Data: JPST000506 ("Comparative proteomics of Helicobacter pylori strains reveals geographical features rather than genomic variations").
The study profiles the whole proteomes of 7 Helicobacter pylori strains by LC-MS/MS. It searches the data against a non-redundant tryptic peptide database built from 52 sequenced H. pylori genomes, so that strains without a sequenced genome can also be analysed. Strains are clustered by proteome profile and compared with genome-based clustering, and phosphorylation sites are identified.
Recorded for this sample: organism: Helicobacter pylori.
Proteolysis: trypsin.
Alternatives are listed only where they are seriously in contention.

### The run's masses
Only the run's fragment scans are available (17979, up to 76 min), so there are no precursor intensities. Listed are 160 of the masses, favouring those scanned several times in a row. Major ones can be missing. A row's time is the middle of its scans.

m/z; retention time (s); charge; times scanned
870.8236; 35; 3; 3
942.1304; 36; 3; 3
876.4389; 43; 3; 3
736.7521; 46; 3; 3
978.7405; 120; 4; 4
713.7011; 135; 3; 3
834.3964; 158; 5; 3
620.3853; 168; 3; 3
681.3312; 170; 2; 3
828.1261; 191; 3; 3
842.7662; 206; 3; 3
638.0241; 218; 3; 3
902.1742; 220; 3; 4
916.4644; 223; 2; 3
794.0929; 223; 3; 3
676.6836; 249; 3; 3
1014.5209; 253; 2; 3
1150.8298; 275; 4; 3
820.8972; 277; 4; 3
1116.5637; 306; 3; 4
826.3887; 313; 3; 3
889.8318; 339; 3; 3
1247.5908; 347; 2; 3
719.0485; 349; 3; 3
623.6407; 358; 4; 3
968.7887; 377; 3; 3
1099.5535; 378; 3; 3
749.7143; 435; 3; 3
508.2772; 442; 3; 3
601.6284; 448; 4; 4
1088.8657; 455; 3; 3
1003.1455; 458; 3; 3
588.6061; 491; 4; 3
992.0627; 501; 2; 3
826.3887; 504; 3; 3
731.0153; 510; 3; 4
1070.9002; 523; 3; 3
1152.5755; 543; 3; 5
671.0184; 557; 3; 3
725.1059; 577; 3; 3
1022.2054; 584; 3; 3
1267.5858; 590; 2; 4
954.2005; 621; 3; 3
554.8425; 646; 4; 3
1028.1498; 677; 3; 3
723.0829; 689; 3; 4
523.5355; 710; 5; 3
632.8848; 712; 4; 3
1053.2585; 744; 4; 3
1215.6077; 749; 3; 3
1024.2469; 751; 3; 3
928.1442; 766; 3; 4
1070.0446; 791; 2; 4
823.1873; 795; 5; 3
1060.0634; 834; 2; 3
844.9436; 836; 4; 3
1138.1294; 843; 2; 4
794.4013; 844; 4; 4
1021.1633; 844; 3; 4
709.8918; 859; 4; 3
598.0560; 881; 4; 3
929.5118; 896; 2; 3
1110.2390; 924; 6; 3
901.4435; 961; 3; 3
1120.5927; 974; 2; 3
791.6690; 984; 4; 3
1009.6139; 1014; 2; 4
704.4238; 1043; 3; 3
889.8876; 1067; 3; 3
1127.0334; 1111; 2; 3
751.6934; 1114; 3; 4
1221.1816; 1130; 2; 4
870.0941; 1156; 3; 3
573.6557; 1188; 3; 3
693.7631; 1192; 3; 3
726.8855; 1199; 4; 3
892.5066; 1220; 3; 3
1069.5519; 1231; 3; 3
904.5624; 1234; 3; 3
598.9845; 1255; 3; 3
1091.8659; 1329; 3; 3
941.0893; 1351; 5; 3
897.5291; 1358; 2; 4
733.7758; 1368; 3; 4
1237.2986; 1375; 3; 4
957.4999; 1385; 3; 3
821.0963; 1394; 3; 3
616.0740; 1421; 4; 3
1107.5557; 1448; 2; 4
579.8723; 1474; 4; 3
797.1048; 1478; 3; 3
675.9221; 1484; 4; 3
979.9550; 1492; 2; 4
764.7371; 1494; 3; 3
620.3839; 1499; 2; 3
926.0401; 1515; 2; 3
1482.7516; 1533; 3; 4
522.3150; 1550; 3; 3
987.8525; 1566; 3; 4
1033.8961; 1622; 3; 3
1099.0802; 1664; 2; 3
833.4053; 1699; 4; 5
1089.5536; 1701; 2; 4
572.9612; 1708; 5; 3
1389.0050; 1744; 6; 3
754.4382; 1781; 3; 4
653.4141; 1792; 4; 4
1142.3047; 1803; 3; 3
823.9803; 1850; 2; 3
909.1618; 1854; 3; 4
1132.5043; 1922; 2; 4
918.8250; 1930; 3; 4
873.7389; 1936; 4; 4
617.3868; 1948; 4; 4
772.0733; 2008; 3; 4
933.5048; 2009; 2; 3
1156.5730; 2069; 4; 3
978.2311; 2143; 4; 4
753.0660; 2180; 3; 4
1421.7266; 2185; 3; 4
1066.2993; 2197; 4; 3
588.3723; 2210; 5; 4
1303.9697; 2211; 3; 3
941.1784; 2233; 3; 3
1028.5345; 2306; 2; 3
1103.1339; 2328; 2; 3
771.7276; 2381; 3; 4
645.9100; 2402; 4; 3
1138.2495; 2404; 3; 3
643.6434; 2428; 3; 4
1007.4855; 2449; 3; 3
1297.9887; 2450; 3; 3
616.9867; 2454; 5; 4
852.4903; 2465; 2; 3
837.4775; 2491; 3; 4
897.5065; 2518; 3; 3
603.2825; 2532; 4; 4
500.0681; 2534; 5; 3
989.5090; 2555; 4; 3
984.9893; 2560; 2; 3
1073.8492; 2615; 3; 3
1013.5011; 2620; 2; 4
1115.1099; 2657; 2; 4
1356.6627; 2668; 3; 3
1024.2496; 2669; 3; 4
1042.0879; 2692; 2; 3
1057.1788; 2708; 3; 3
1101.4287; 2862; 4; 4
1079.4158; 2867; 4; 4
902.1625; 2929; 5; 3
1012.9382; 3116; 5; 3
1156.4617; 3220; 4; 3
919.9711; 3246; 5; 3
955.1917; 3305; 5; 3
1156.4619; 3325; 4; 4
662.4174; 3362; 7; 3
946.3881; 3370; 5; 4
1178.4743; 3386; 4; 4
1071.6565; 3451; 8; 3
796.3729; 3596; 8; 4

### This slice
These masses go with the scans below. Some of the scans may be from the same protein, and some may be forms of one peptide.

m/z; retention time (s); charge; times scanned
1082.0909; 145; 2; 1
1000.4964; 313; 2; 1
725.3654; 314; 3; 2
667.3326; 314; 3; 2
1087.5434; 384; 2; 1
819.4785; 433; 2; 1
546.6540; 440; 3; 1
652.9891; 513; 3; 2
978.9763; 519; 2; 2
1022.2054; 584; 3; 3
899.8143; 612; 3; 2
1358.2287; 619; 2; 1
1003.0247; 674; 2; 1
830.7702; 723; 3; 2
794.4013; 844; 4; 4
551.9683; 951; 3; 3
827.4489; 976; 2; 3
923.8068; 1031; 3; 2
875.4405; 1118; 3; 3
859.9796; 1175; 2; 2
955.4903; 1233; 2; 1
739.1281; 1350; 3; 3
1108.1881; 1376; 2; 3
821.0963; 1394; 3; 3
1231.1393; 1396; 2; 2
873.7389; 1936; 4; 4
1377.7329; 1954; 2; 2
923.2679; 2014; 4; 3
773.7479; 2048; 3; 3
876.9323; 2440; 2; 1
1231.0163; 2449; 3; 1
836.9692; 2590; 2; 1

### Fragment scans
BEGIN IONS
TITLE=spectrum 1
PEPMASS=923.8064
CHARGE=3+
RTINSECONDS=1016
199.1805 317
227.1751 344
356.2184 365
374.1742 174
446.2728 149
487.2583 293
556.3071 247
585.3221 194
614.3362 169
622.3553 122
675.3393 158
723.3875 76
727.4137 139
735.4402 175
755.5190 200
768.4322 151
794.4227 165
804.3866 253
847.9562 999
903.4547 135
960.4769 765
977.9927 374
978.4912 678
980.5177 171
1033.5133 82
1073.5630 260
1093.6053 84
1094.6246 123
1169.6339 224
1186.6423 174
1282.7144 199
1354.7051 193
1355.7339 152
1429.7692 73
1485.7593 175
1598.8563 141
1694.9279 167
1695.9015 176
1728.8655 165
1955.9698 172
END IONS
Annotation: a2 199.1805 | b2 227.1751 | b3 356.2184 | internal LEM 374.1742 | b4 487.2583 | y5 723.3875 | y6 794.4227 | y17^2 977.9927 | y17^2 iso1 978.4912 | y8 980.5177 | y18-NH3^2 1033.5133 | y9 1093.6053 | y11 1354.7051 | y12 1485.7593 | y15 1728.8655
Sequence: LLEMISQPESGVMNFLSVAHYLYK (confidence 90%)

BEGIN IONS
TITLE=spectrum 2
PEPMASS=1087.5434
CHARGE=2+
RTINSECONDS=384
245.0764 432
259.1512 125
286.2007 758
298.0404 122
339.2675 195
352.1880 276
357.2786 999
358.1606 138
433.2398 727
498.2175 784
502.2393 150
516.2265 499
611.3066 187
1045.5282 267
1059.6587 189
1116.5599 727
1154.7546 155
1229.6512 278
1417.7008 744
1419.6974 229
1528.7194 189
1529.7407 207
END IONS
Annotation: b2 245.0764 | b3 358.1606 | y4 433.2398 | b5-H2O 498.2175 | b5 516.2265 | b6-H2O 611.3066 | y10 1045.5282 | y11 1116.5599 | y12 1229.6512 | y14 1417.7008 | y15-NH3 1528.7194
Sequence: DEISAIQGMIANAQEAVAQSK (confidence 90%)

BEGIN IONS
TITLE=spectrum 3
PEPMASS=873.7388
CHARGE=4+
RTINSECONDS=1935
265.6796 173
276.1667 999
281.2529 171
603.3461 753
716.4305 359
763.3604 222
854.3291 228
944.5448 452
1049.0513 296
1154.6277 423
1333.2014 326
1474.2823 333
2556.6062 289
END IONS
Annotation: y2 276.1667 | y5 603.3461 | y6 716.4305 | y8 944.5448
Sequence: ITAGKYEPTPLQPGIHFFVPIIQDILIVDTR (confidence 60%); something else (confidence 40%)

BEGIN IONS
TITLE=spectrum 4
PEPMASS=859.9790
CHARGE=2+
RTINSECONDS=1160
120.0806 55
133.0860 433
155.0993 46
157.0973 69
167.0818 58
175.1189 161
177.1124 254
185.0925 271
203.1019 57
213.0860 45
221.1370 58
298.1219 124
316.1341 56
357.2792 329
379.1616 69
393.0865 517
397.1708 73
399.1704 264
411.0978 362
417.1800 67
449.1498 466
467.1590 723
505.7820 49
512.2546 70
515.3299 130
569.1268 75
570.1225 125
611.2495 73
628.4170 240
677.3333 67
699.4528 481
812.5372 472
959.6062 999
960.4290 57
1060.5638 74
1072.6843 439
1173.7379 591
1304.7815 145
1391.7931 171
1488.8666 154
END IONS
Annotation: imm. F 120.0806 | internal PS-CO 157.0973 | internal PS-H2O 167.0818 | y1 175.1189 | internal PS 185.0925 | a2 203.1019 | b2-H2O 213.0860 | internal PSM-H2O 298.1219 | internal PSM 316.1341 | b4-H2O 397.1708 | internal TPSM 417.1800 | y4 515.3299 | y5 628.4170 | internal PSMTLF 677.3333 | y6 699.4528 | y7 812.5372 | y8 959.6062 | y9 1072.6843 | y10 1173.7379 | y11 1304.7815 | y13 1488.8666
Sequence: ETPSMTLFIALNLIR (confidence 99%)

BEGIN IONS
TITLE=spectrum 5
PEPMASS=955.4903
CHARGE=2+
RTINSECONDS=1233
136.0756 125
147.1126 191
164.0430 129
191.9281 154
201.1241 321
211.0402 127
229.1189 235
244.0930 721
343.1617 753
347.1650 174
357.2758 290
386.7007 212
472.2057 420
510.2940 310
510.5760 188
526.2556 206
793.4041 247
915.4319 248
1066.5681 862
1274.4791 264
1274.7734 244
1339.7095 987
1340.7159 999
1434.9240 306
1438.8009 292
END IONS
Annotation: imm. Y 136.0756 | y1 147.1126 | a2 201.1241 | b2 229.1189 | internal NE 244.0930 | b3 343.1617 | b4 472.2057 | y4 510.2940 | y9 1066.5681 | y12 1339.7095 | y12 iso1 1340.7159 | y13 1438.8009
Sequence: N(deam)LNEVSSVINDTISYLK (confidence 85%); something else (confidence 15%)

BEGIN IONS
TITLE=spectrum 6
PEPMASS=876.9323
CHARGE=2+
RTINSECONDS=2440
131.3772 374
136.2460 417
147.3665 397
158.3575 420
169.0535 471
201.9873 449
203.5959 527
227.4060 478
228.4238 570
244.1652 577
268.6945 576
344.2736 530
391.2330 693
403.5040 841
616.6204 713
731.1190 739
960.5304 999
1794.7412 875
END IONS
Annotation: y2 244.1652 | y3 391.2330 | y8 960.5304
Sequence: QFDC(cam)ELELVDLFPK (confidence 60%); something else (confidence 40%)

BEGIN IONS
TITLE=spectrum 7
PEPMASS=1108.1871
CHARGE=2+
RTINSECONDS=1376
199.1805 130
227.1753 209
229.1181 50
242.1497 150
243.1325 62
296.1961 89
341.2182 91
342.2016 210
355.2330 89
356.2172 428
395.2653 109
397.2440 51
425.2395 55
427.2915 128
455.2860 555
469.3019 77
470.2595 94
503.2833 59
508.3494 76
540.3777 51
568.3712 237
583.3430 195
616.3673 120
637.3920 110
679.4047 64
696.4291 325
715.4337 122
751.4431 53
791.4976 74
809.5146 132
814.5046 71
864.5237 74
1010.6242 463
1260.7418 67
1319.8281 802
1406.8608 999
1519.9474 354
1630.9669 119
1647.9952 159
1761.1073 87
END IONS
Annotation: a2 199.1805 | b2 227.1753 | internal EV 229.1181 | internal LQ 242.1497 | internal IE 243.1325 | internal VPV 296.1961 | internal VLQ 341.2182 | internal IEV 342.2016 | internal LQI 355.2330 | b3 356.2172 | internal VPVV 395.2653 | internal SPIV 397.2440 | a4 427.2915 | b4 455.2860 | internal EVLQ 470.2595 | y4 503.2833 | internal PVVVI 508.3494 | a5 540.3777 | b5 568.3712 | y5 616.3673 | internal PVVVIE 637.3920 | b6-NH3 679.4047 | b6 696.4291 | y6 715.4337 | b7-H2O 791.4976 | b7 809.5146 | y7 814.5046 | y9 1010.6242 | y12 1319.8281 | y13 1406.8608 | y14 1519.9474 | y15-NH3 1630.9669 | y15 1647.9952
Sequence: IIEVLQISPIVPVVVIENIK (confidence 99%)

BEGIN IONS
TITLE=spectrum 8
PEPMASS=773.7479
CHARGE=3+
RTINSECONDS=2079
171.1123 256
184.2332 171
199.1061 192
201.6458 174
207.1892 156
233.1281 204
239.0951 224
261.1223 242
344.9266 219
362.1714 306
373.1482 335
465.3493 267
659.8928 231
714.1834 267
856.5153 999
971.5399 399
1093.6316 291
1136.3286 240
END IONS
Annotation: a2 171.1123 | b2 199.1061 | b3 362.1714 | internal ADW 373.1482 | y8 971.5399
Sequence: TPYIADWIQFLEPVKEELK (confidence 60%); something else (confidence 40%)

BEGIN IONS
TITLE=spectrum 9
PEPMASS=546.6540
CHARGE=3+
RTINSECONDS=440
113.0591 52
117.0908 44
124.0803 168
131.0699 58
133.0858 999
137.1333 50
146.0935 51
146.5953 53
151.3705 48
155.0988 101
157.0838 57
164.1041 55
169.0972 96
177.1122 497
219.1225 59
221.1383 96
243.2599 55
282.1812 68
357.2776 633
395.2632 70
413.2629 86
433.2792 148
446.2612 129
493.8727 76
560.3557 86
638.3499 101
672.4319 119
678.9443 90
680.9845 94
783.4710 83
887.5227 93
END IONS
Annotation: b2 169.0972 | b3 282.1812 | b4 395.2632 | y4 446.2612 | b6 638.3499 | y6 672.4319 | y7-NH3 783.4710 | y8 887.5227
Sequence: PAILENLSQLLGLEK (confidence 99%)

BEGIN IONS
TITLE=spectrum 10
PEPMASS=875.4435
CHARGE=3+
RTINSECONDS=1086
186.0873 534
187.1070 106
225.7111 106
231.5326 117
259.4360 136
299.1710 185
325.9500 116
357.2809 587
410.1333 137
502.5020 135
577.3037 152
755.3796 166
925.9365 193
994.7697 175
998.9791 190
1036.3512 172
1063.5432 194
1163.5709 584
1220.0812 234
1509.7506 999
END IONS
Annotation: b2 186.0873 | b3 299.1710 | y5 577.3037 | y13^2 755.3796 | y21^2 1163.5709 | y13 1509.7506
Sequence: NALSDGANMLKPDELEHLVADMLK (confidence 60%); something else (confidence 40%)

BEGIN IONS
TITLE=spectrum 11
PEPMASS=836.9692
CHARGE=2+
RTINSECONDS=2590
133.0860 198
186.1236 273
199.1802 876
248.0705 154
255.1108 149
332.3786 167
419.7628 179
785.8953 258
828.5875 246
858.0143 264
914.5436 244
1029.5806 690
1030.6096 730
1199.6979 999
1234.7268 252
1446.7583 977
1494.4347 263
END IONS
Annotation: a2 199.1802 | internal SC(cam) 248.0705 | y9 1029.5806 | y11 1199.6979 | y13 1446.7583
Sequence: LISC(cam)GIDELLALISR (confidence 60%); something else (confidence 40%)

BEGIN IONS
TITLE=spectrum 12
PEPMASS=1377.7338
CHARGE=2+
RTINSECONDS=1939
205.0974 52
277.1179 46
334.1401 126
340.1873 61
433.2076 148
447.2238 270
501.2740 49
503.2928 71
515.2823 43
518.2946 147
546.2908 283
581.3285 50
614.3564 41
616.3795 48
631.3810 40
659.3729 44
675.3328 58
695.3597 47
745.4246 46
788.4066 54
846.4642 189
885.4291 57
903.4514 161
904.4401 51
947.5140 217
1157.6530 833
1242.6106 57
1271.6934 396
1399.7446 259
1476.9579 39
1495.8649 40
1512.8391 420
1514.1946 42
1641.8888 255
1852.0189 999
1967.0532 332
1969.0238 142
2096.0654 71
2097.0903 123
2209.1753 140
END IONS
Annotation: internal GF 205.0974 | internal FE 277.1179 | internal GFE 334.1401 | internal PLE 340.1873 | internal GFEV 433.2076 | b4 447.2238 | y4 503.2928 | a5 518.2946 | b5 546.2908 | internal PLELQ 581.3285 | y5 616.3795 | a6 631.3810 | b6 659.3729 | y6 745.4246 | b7 788.4066 | y7 846.4642 | b8-H2O 885.4291 | b8 903.4514 | y8 947.5140 | y10 1157.6530 | b11 1242.6106 | y11 1271.6934 | y12 1399.7446 | y13 1512.8391 | y14 1641.8888 | y16 1852.0189 | y17 1967.0532 | y18 2096.0654 | y19 2209.1753
Sequence: LGFEVLEDPLELQNPITTELNTLR (confidence 99%)

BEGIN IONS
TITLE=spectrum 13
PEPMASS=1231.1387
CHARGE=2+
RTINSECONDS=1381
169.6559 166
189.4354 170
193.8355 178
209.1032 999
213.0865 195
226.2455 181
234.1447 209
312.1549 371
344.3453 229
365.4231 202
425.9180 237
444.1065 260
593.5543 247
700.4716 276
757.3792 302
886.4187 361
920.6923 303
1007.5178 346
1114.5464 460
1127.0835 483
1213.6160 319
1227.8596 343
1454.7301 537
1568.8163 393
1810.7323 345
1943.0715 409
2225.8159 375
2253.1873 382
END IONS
Annotation: b2 209.1032 | internal PD 213.0865 | y2 234.1447 | internal PDV 312.1549 | y7 757.3792 | y8 886.4187 | b9 1007.5178 | y10 1114.5464 | y20^2 1127.0835 | y11 1213.6160 | y13 1454.7301 | y20 2253.1873
Sequence: AHPDVFNLLLQVLDEGHLTDSK (confidence 90%)

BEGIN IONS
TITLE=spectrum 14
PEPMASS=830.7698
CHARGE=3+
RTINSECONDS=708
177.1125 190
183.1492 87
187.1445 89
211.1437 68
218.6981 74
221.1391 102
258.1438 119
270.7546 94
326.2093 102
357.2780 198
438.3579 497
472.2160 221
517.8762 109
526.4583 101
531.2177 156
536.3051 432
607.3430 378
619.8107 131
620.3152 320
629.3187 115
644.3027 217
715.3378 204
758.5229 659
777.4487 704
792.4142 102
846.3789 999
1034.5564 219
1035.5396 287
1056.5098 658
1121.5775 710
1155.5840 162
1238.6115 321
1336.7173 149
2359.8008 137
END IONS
Annotation: internal PL-CO 183.1492 | internal PL 211.1437 | y2-H2O 258.1438 | b8^2 472.2160 | b4 531.2177 | y4 536.3051 | y5 607.3430 | b11-H2O^2 619.8107 | b5 644.3027 | b6 715.3378 | y7 777.4487 | b7 846.3789 | y9 1034.5564 | b9 1056.5098 | y10 1121.5775 | b10 1155.5840 | b11-H2O 1238.6115
Sequence: ETYHIAMPLVTLSEQGIAFLEK (confidence 99%)

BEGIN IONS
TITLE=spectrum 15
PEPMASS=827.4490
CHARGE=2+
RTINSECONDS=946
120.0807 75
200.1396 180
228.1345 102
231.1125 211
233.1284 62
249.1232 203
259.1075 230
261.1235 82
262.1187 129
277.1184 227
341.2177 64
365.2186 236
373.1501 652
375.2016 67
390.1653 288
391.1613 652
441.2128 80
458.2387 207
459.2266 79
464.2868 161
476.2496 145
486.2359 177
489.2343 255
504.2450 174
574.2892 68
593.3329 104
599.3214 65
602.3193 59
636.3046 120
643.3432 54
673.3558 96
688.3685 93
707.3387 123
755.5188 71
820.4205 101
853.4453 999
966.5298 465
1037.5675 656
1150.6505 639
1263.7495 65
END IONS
Annotation: imm. F 120.0807 | y2-H2O 200.1396 | internal NI 228.1345 | internal PY-CO 233.1284 | a2 249.1232 | b2-H2O 259.1075 | internal PY 261.1235 | internal FN 262.1187 | b2 277.1184 | internal NIL 341.2177 | y3 365.2186 | b3-H2O 373.1501 | internal FNI 375.2016 | internal PYE 390.1653 | b3 391.1613 | y4 464.2868 | a4 476.2496 | b4-H2O 486.2359 | internal PYEV 489.2343 | b4 504.2450 | y5 593.3329 | b5-H2O 599.3214 | internal PYEVF 636.3046 | b6 688.3685 | internal PYEVFA 707.3387 | y7 853.4453 | y8 966.5298 | y9 1037.5675 | y10 1150.6505
Sequence: EFNILALPYEVFAK (confidence 99%)

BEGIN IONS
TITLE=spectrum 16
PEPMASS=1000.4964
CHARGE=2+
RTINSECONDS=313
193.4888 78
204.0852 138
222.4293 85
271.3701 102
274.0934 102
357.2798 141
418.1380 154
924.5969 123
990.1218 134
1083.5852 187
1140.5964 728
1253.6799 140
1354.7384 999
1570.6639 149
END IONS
Annotation: internal C(cam)EQ 418.1380 | y9 1083.5852 | y10 1140.5964 | y11 1253.6799 | y12 1354.7384
Sequence: EC(cam)EQVTLGGYVFSLLER (confidence 90%)

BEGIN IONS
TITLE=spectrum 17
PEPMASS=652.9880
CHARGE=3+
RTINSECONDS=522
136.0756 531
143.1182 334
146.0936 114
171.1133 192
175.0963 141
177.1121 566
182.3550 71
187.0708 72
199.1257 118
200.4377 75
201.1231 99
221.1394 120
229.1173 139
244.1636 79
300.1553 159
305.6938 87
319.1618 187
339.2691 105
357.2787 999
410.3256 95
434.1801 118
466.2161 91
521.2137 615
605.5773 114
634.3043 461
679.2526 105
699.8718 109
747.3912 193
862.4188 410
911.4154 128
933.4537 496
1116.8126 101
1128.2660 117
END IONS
Annotation: imm. Y 136.0756 | a2 143.1182 | b2 171.1133 | internal DA 187.0708 | internal LS 201.1231 | internal LD 229.1173 | internal LDA 300.1553 | y3 319.1618 | y6 634.3043 | y7 747.3912 | y8 862.4188 | b8 911.4154 | y9 933.4537
Sequence: GILDADYYLADLLSDGDK (confidence 99%)

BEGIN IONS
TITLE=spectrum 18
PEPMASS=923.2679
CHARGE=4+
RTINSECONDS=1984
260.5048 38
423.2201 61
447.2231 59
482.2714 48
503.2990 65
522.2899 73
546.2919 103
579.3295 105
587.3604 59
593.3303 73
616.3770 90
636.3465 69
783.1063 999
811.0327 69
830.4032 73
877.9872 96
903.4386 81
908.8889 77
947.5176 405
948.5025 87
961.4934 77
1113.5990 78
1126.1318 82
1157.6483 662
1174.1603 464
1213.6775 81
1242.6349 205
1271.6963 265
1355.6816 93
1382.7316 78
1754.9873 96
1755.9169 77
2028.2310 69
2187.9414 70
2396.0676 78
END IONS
Annotation: internal PPVE 423.2201 | internal PPVEV 522.2899 | y5 587.3604 | internal PPVEVA 593.3303 | y21^3 783.1063 | y15^2 877.9872 | b9 961.4934 | y9 1113.5990 | y21^2 1174.1603 | y15 1754.9873
Sequence: LLTYNGDLALVGLPPVEVAPALNVFEFIHLGNRK (confidence 60%); something else (confidence 40%)

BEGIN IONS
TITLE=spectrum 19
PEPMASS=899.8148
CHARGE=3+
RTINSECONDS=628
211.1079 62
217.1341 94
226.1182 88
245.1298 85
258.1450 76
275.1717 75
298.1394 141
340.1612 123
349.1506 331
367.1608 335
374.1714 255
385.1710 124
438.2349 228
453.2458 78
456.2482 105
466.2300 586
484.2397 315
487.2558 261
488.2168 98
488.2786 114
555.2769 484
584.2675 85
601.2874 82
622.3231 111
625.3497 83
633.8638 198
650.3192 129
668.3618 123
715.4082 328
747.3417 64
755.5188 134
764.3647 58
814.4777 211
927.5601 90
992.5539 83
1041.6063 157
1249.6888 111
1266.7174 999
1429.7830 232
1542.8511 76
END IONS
Annotation: b2 211.1079 | internal PF-CO 217.1341 | internal PQ 226.1182 | internal PF 245.1298 | y2-NH3 258.1450 | y2 275.1717 | b3 298.1394 | internal PQN 340.1612 | b4-H2O 367.1608 | internal PFE 374.1714 | b4 385.1710 | internal PQNL 453.2458 | a5 456.2482 | b5-H2O 466.2300 | b5 484.2397 | internal PFEL 487.2558 | internal NPFE 488.2168 | y4 488.2786 | b6 555.2769 | y11-NH3^2 625.3497 | y11^2 633.8638 | internal PFELY 650.3192 | b7 668.3618 | y6 715.4082 | y7 814.4777 | y8 927.5601 | y9 1041.6063 | y11-NH3 1249.6888 | y11 1266.7174 | y12 1429.7830 | y13 1542.8511
Sequence: (pyro)-QVSSVALNPFELYPQNLVNLNVQK (confidence 99%)

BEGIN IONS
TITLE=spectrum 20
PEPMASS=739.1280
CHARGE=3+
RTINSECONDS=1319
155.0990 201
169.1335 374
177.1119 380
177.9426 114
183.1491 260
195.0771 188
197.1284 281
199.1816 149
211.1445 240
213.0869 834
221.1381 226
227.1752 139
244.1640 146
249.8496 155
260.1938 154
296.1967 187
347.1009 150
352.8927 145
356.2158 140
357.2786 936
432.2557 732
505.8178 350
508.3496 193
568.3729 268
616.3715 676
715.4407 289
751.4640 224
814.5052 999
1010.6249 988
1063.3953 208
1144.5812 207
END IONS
Same neutral mass as scan 7, at another charge. The peaks in common include that scan's b2, b3, b5, y5, y6, y7 and y9.
Annotation: internal VP-CO 169.1335 | internal PI-CO 183.1491 | internal VP 197.1284 | a2 199.1816 | internal PI 211.1445 | b2 227.1752 | y2 260.1938 | internal VPV 296.1967 | b3 356.2158 | y9^2 505.8178 | internal PVVVI 508.3496 | b5 568.3729 | y5 616.3715 | y6 715.4407 | y14-H2O^2 751.4640 | y7 814.5052 | y9 1010.6249
Sequence: IIEVLQISPIVPVVVIENIK (confidence 90%)

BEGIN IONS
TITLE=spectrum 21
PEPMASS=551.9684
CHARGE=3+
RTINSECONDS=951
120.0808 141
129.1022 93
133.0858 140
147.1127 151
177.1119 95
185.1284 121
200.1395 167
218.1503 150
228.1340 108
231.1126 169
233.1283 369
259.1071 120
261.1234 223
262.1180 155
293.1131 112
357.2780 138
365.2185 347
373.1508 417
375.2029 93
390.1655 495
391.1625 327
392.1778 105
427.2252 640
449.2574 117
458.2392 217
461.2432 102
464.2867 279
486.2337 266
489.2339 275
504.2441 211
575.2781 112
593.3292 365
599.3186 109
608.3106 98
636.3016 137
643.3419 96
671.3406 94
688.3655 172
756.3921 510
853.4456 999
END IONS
The same neutral mass as scan 15, in a different charge state and at about the same time. Shared peaks include that scan's b3, b4, b6, y3, y4, y5 and y7.
Annotation: imm. F 120.0808 | y1-H2O 129.1022 | y1 147.1127 | internal LA 185.1284 | y2-H2O 200.1395 | y2 218.1503 | internal NI 228.1340 | internal PY-CO 233.1283 | b2-H2O 259.1071 | internal PY 261.1234 | internal FN 262.1180 | internal YE 293.1131 | y3 365.2185 | b3-H2O 373.1508 | internal FNI 375.2029 | internal PYE 390.1655 | b3 391.1625 | y7^2 427.2252 | y4 464.2867 | b4-H2O 486.2337 | internal PYEV 489.2339 | b4 504.2441 | y5 593.3292 | b5-H2O 599.3186 | internal PYEVF 636.3016 | b6-NH3 671.3406 | b6 688.3655 | y6 756.3921 | y7 853.4456
Sequence: EFNILALPYEVFAK (confidence 99%)

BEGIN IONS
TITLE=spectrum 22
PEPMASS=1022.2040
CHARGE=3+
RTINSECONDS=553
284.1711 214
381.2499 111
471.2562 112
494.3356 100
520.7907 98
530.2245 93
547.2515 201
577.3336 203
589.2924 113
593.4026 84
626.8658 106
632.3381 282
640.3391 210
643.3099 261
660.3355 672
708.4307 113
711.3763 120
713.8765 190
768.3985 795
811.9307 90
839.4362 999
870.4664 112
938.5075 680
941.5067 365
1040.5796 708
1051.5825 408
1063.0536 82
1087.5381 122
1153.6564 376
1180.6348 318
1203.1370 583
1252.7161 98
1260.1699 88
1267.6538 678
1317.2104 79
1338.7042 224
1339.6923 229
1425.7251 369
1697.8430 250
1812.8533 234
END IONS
Annotation: y2 284.1711 | internal PIAV 381.2499 | internal PIAVL 494.3356 | b5-NH3 530.2245 | b5 547.2515 | internal PYTNL 589.2924 | internal PIAVLV 593.4026 | a6 632.3381 | y5 640.3391 | b6-NH3 643.3099 | b6 660.3355 | y6 711.3763 | y7 768.3985 | y8 839.4362 | b8 870.4664 | y9 938.5075 | b9 941.5067 | b10 1040.5796 | y10 1051.5825 | b11 1153.6564 | y11 1180.6348 | b12 1252.7161 | y12 1267.6538 | y13 1338.7042 | y14 1425.7251 | y18 1697.8430
Sequence: APYTNLPIAVLVNGGSASASEIVAGALQDHK at M+1 (confidence 90%)

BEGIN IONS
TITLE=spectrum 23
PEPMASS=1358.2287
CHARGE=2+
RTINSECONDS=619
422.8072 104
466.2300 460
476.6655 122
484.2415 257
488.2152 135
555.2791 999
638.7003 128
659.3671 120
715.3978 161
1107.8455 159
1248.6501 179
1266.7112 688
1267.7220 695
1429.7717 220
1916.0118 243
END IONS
Annotation: b5-NH3 484.2415 | internal NPFE 488.2152 | b6-NH3 555.2791 | y6 715.3978 | y11 1266.7112 | y11 iso1 1267.7220 | y12 1429.7717 | y16 1916.0118
Sequence: QVSSVALNPFELYPQNLVNLNVQK at M+1 (confidence 50%); something else (confidence 50%)

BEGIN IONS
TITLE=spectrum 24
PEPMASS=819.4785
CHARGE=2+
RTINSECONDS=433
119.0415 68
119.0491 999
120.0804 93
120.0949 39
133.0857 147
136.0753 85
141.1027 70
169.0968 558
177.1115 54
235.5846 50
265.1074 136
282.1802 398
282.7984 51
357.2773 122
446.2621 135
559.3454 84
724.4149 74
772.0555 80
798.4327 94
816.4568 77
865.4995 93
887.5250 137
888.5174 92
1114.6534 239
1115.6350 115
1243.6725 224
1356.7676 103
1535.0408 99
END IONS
Same neutral mass as scan 9, in a different charge state and at about the same time. Recurring here: scan 9's b2, b3, y4 and y8.
Annotation: a2 141.1027 | b2 169.0968 | b3 282.1802 | y4 446.2621 | y5 559.3454 | y8 887.5250 | y10 1114.6534 | y11 1243.6725 | y12 1356.7676
Sequence: PAILENLSQLLGLEK (confidence 99%)

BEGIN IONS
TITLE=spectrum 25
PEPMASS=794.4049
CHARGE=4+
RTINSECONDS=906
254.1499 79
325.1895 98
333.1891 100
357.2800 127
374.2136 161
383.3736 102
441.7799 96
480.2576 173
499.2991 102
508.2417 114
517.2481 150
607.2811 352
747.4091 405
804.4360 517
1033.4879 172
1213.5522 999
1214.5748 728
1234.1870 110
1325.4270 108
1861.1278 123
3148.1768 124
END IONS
Annotation: -
Sequence: no reliable match

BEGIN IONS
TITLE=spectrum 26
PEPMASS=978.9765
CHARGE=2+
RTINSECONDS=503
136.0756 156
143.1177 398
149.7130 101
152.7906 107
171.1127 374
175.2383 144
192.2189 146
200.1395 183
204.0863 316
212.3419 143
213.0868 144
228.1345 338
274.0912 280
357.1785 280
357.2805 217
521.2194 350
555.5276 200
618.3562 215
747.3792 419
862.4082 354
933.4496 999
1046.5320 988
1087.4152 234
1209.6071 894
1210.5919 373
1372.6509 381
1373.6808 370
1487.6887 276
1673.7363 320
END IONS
Same neutral mass as scan 17, in a different charge state and at about the same time. Recurring here: scan 17's b2, y7, y8 and y9.
Annotation: imm. Y 136.0756 | a2 143.1177 | b2 171.1127 | y5 521.2194 | y7 747.3792 | y8 862.4082 | y9 933.4496 | y10 1046.5320 | y11 1209.6071 | y12 1372.6509 | y13 1487.6887 | y15 1673.7363
Sequence: GILDADYYLADLLSDGDK (confidence 99%)

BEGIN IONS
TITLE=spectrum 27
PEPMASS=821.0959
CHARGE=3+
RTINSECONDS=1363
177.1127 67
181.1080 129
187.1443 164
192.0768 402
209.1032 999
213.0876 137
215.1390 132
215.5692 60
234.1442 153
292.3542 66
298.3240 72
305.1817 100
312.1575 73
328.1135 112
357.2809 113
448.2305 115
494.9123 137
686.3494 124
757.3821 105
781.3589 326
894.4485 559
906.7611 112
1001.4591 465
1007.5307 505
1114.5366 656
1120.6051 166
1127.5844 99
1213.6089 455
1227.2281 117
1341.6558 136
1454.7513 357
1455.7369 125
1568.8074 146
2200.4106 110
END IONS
The same neutral mass as scan 13, at another charge and at about the same time. Recurring here: that scan's b2, b9, y2, y7, y10, y11 and y13.
Annotation: a2 181.1080 | internal LT-CO 187.1443 | b2 209.1032 | internal PD 213.0876 | internal LT 215.1390 | y2 234.1442 | internal PDV 312.1575 | internal PDVFNL 686.3494 | y7 757.3821 | b7 781.3589 | b8 894.4485 | y9 1001.4591 | b9 1007.5307 | y10 1114.5366 | b10 1120.6051 | y11 1213.6089 | y12 1341.6558 | y13 1454.7513
Sequence: AHPDVFNLLLQVLDEGHLTDSK (confidence 90%)

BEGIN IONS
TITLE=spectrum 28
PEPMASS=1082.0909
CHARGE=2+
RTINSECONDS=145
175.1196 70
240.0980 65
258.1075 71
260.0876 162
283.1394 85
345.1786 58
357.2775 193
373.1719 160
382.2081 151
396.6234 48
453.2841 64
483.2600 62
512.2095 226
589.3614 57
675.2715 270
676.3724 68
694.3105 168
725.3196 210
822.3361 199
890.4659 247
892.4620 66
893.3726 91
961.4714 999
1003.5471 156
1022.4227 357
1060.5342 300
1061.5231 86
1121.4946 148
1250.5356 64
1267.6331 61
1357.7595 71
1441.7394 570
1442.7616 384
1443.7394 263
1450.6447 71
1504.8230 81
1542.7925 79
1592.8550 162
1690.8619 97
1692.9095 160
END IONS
Annotation: y1 175.1196 | y5 589.3614 | y12 1357.7595 | b13-H2O 1441.7394 | b13-NH3 1442.7616 | y13 1504.8230 | y15 1692.9095
Sequence: KNEVTSFIEQGLLDLSITR (confidence 90%)

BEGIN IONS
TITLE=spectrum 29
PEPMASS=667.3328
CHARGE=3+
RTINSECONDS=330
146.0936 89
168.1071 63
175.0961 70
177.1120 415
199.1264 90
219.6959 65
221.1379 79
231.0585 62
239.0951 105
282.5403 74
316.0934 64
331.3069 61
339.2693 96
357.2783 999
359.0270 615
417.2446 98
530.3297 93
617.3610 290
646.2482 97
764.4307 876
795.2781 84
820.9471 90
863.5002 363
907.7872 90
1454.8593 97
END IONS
Annotation: y3 417.2446 | y4 530.3297 | y5 617.3610 | b5 646.2482 | y6 764.4307 | y7 863.5002
Sequence: EC(cam)EQVTLGGYVFSLLER (confidence 90%)

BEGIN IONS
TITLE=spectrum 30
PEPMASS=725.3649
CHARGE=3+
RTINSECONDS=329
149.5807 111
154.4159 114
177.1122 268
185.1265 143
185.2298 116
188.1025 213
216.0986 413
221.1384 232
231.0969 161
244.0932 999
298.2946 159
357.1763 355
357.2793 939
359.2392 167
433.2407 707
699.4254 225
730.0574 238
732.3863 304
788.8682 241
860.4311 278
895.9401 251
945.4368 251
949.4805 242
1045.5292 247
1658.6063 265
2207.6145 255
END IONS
Annotation: y4 433.2407 | y7 732.3863 | b9 945.4368 | y10 1045.5292
Sequence: DEISAIQGMIANAQEAVAQSK (confidence 50%); NEISAIQGMIANAQEAVAQSK at M+1 (confidence 40%)

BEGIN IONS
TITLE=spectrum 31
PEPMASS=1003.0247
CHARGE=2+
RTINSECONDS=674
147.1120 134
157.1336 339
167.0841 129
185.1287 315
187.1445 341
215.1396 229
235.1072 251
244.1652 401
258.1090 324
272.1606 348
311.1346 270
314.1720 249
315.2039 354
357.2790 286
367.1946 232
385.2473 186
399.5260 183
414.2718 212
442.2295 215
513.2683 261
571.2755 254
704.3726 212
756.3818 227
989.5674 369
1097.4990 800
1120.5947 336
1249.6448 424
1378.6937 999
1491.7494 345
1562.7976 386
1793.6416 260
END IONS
Annotation: y1 147.1120 | a2 157.1336 | b2 185.1287 | y2 244.1652 | internal EQ 258.1090 | b3 314.1720 | y3 315.2039 | y4 414.2718 | b4 442.2295 | b5 513.2683 | y9 989.5674 | y10 1120.5947 | y11 1249.6448 | y12 1378.6937 | y14 1562.7976
Sequence: ALEQALEEMAEIYVVAPK at M+1 (confidence 90%)

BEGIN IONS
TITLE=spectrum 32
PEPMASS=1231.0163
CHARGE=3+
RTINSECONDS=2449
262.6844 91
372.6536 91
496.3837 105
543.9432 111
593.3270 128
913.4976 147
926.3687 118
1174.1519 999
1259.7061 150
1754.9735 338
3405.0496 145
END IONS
Annotation: internal PPVEVA 593.3270 | y16^2 913.4976 | y21^2 1174.1519 | y15 1754.9735
Sequence: LLTYN(deam)GDLALVGLPPVEVAPALNVFEFIHLGNRK (confidence 45%); LLTYNGDLALVGLPPVEVAPALNVFEFIHLGNRK at M+1 (confidence 15%); something else (confidence 40%)

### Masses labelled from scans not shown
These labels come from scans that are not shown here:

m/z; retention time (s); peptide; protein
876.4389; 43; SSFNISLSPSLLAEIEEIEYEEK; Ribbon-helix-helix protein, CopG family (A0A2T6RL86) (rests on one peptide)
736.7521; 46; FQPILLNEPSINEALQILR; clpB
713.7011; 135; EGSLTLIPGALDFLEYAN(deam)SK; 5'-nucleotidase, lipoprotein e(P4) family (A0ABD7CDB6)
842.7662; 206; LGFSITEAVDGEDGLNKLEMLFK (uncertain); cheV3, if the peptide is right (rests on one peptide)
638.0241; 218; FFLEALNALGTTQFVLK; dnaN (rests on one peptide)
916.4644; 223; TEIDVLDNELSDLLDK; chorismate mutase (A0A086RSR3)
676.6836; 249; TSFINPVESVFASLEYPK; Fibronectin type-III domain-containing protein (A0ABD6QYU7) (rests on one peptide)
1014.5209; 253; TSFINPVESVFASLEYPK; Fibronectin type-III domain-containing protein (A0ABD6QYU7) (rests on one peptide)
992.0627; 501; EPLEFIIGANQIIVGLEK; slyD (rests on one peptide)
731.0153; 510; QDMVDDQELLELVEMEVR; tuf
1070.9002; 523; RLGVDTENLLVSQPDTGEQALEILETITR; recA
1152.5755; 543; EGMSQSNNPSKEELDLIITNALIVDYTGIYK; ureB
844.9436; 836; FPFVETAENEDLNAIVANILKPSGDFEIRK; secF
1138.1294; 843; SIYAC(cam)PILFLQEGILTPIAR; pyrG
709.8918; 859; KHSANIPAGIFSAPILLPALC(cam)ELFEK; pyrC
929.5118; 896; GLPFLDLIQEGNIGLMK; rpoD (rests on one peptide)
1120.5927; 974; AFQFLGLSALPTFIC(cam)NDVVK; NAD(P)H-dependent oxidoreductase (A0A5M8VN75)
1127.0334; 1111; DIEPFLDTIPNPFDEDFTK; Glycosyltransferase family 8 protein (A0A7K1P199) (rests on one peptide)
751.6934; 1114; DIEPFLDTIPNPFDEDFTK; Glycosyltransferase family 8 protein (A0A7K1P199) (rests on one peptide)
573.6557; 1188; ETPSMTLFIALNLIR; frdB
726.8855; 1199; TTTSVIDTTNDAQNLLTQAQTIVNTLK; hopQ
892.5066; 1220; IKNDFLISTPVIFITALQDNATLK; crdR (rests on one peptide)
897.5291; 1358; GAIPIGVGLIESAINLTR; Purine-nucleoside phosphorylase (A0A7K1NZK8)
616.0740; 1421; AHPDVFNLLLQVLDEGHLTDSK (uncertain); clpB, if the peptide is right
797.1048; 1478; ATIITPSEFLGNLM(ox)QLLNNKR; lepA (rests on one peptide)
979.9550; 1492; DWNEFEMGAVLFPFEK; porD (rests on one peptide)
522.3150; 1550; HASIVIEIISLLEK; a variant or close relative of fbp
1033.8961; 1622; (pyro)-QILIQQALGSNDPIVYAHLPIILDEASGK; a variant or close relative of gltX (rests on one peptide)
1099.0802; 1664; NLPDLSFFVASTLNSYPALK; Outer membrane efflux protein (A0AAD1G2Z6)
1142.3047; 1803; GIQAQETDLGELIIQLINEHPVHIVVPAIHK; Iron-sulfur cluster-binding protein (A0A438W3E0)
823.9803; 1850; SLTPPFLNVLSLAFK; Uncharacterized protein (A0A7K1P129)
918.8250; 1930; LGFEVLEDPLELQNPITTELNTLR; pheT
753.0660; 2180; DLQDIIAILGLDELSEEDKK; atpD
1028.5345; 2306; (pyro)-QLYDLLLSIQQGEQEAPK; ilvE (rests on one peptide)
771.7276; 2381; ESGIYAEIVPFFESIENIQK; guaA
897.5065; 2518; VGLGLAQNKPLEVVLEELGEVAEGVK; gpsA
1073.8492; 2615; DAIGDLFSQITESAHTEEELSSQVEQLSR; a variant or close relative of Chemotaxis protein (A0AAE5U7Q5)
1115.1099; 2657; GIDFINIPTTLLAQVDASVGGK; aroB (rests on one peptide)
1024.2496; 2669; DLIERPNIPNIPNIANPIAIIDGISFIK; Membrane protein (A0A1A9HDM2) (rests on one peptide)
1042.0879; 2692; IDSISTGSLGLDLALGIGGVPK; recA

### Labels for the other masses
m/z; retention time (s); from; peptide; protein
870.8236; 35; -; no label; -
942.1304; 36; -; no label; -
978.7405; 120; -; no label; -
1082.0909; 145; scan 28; KNEVTSFIEQGLLDLSITR; metG
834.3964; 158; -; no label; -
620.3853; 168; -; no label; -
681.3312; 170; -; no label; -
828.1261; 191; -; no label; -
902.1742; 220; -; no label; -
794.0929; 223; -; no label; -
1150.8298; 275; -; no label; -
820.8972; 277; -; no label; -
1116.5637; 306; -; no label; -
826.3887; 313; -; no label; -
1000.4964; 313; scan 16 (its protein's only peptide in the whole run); EC(cam)EQVTLGGYVFSLLER; HlyC/CorC family transporter (A0A221J920) (rests on one peptide)
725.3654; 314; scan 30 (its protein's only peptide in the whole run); DEISAIQGMIANAQEAVAQSK (uncertain); a variant or close relative of babB, if the peptide is right (rests on one peptide)
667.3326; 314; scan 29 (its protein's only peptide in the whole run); EC(cam)EQVTLGGYVFSLLER; HlyC/CorC family transporter (A0A221J920) (rests on one peptide)
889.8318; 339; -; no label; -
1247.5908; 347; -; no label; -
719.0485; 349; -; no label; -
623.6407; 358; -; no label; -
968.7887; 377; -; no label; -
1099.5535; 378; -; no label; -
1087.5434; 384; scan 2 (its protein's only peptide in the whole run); DEISAIQGMIANAQEAVAQSK; a variant or close relative of babB (rests on one peptide)
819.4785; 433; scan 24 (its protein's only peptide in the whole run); PAILENLSQLLGLEK; ispDF (rests on one peptide)
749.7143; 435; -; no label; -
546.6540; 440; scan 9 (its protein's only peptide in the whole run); PAILENLSQLLGLEK; ispDF (rests on one peptide)
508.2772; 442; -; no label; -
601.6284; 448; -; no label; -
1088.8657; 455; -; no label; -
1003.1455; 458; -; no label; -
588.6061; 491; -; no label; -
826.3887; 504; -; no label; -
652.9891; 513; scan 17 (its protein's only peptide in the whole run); GILDADYYLADLLSDGDK; a variant or close relative of Uncharacterized protein (A0A3N5CIB8) (rests on one peptide)
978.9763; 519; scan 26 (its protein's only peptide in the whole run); GILDADYYLADLLSDGDK; a variant or close relative of Uncharacterized protein (A0A3N5CIB8) (rests on one peptide)
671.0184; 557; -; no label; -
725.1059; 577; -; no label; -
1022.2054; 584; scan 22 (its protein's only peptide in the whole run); APYTNLPIAVLVNGGSASASEIVAGALQDHK at M+1; PDZ domain-containing protein (A0A7K1NZ75) (rests on one peptide)
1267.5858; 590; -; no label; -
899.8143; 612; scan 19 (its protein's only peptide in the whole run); (pyro)-QVSSVALNPFELYPQNLVNLNVQK; a variant or close relative of glmM (rests on one peptide)
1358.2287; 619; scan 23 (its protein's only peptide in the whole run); QVSSVALNPFELYPQNLVNLNVQK at M+1 (uncertain); a variant or close relative of glmM, if the peptide is right (rests on one peptide)
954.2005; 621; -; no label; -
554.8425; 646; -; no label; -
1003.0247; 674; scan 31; ALEQALEEMAEIYVVAPK at M+1; surE
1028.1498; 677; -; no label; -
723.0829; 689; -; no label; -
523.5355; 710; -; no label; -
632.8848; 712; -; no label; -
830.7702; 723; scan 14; ETYHIAMPLVTLSEQGIAFLEK; rfaE1
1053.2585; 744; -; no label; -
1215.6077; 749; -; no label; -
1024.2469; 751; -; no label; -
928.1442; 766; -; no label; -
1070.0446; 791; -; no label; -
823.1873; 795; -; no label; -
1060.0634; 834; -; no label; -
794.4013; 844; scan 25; no label; -
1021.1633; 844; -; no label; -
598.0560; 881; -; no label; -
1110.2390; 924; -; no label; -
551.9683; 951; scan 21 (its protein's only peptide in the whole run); EFNILALPYEVFAK; DNA primase small subunit domain protein (A0A377RL45) (rests on one peptide)
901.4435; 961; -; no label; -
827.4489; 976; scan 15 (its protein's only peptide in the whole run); EFNILALPYEVFAK; DNA primase small subunit domain protein (A0A377RL45) (rests on one peptide)
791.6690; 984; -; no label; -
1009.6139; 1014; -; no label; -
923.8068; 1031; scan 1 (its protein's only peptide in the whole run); LLEMISQPESGVMNFLSVAHYLYK; Uncharacterized protein (A0A1Q9JBX2) (rests on one peptide)
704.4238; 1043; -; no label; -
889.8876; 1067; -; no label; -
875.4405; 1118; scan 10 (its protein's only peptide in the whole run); NALSDGANMLKPDELEHLVADMLK (uncertain); kdsA, if the peptide is right (rests on one peptide)
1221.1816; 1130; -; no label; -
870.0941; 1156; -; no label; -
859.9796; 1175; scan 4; ETPSMTLFIALNLIR; frdB
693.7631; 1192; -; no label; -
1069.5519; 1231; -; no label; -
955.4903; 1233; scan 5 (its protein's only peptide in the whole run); N(deam)LNEVSSVINDTISYLK; SabA N-terminal extracellular adhesion domain-containing protein (A0ABD6QXU5) (rests on one peptide)
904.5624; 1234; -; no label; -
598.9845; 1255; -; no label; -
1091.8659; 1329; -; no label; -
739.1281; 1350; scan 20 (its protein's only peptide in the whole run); IIEVLQISPIVPVVVIENIK; 2-dehydro-3-deoxy-phosphogluconate aldolase (A0A2A6YNB6) (rests on one peptide)
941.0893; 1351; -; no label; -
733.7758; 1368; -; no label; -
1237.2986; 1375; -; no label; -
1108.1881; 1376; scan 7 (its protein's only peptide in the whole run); IIEVLQISPIVPVVVIENIK; 2-dehydro-3-deoxy-phosphogluconate aldolase (A0A2A6YNB6) (rests on one peptide)
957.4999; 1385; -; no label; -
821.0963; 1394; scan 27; AHPDVFNLLLQVLDEGHLTDSK; clpB
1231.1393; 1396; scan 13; AHPDVFNLLLQVLDEGHLTDSK; clpB
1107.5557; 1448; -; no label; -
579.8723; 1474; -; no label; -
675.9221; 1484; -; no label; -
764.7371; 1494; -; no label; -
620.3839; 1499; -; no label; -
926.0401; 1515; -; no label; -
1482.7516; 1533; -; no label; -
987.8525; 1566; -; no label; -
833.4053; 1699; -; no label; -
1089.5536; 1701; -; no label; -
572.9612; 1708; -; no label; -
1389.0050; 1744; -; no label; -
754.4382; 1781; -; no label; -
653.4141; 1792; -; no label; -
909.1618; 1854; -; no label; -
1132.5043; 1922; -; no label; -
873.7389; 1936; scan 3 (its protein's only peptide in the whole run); ITAGKYEPTPLQPGIHFFVPIIQDILIVDTR (uncertain); Prohibitin family protein (A0ABD7CBP3), if the peptide is right (rests on one peptide)
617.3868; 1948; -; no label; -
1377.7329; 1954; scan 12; LGFEVLEDPLELQNPITTELNTLR; pheT
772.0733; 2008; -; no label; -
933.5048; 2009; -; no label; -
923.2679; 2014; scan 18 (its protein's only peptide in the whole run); LLTYNGDLALVGLPPVEVAPALNVFEFIHLGNRK (uncertain); NAD(P)-dependent alcohol dehydrogenase (A0AAE7DUW1), if the peptide is right (rests on one peptide)
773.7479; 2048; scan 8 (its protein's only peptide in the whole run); TPYIADWIQFLEPVKEELK (uncertain); Carbonic anhydrase (A0ABD4B6U5), if the peptide is right (rests on one peptide)
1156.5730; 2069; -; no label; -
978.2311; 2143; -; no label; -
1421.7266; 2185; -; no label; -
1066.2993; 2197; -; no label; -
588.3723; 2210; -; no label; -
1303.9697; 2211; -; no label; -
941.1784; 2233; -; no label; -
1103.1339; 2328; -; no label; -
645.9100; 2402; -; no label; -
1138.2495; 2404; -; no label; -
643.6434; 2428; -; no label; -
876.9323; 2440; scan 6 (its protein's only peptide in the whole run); QFDC(cam)ELELVDLFPK (uncertain); rlmH, if the peptide is right (rests on one peptide)
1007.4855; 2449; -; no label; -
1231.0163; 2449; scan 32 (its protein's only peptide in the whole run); LLTYN(deam)GDLALVGLPPVEVAPALNVFEFIHLGNRK (only a guess); NAD(P)-dependent alcohol dehydrogenase (A0AAE7DUW1), if the peptide is right (rests on one peptide)
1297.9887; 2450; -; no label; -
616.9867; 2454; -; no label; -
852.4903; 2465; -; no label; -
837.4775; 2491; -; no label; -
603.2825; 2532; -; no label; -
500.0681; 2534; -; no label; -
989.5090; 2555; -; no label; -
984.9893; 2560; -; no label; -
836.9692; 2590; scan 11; LISC(cam)GIDELLALISR (uncertain); HP_0117, if the peptide is right
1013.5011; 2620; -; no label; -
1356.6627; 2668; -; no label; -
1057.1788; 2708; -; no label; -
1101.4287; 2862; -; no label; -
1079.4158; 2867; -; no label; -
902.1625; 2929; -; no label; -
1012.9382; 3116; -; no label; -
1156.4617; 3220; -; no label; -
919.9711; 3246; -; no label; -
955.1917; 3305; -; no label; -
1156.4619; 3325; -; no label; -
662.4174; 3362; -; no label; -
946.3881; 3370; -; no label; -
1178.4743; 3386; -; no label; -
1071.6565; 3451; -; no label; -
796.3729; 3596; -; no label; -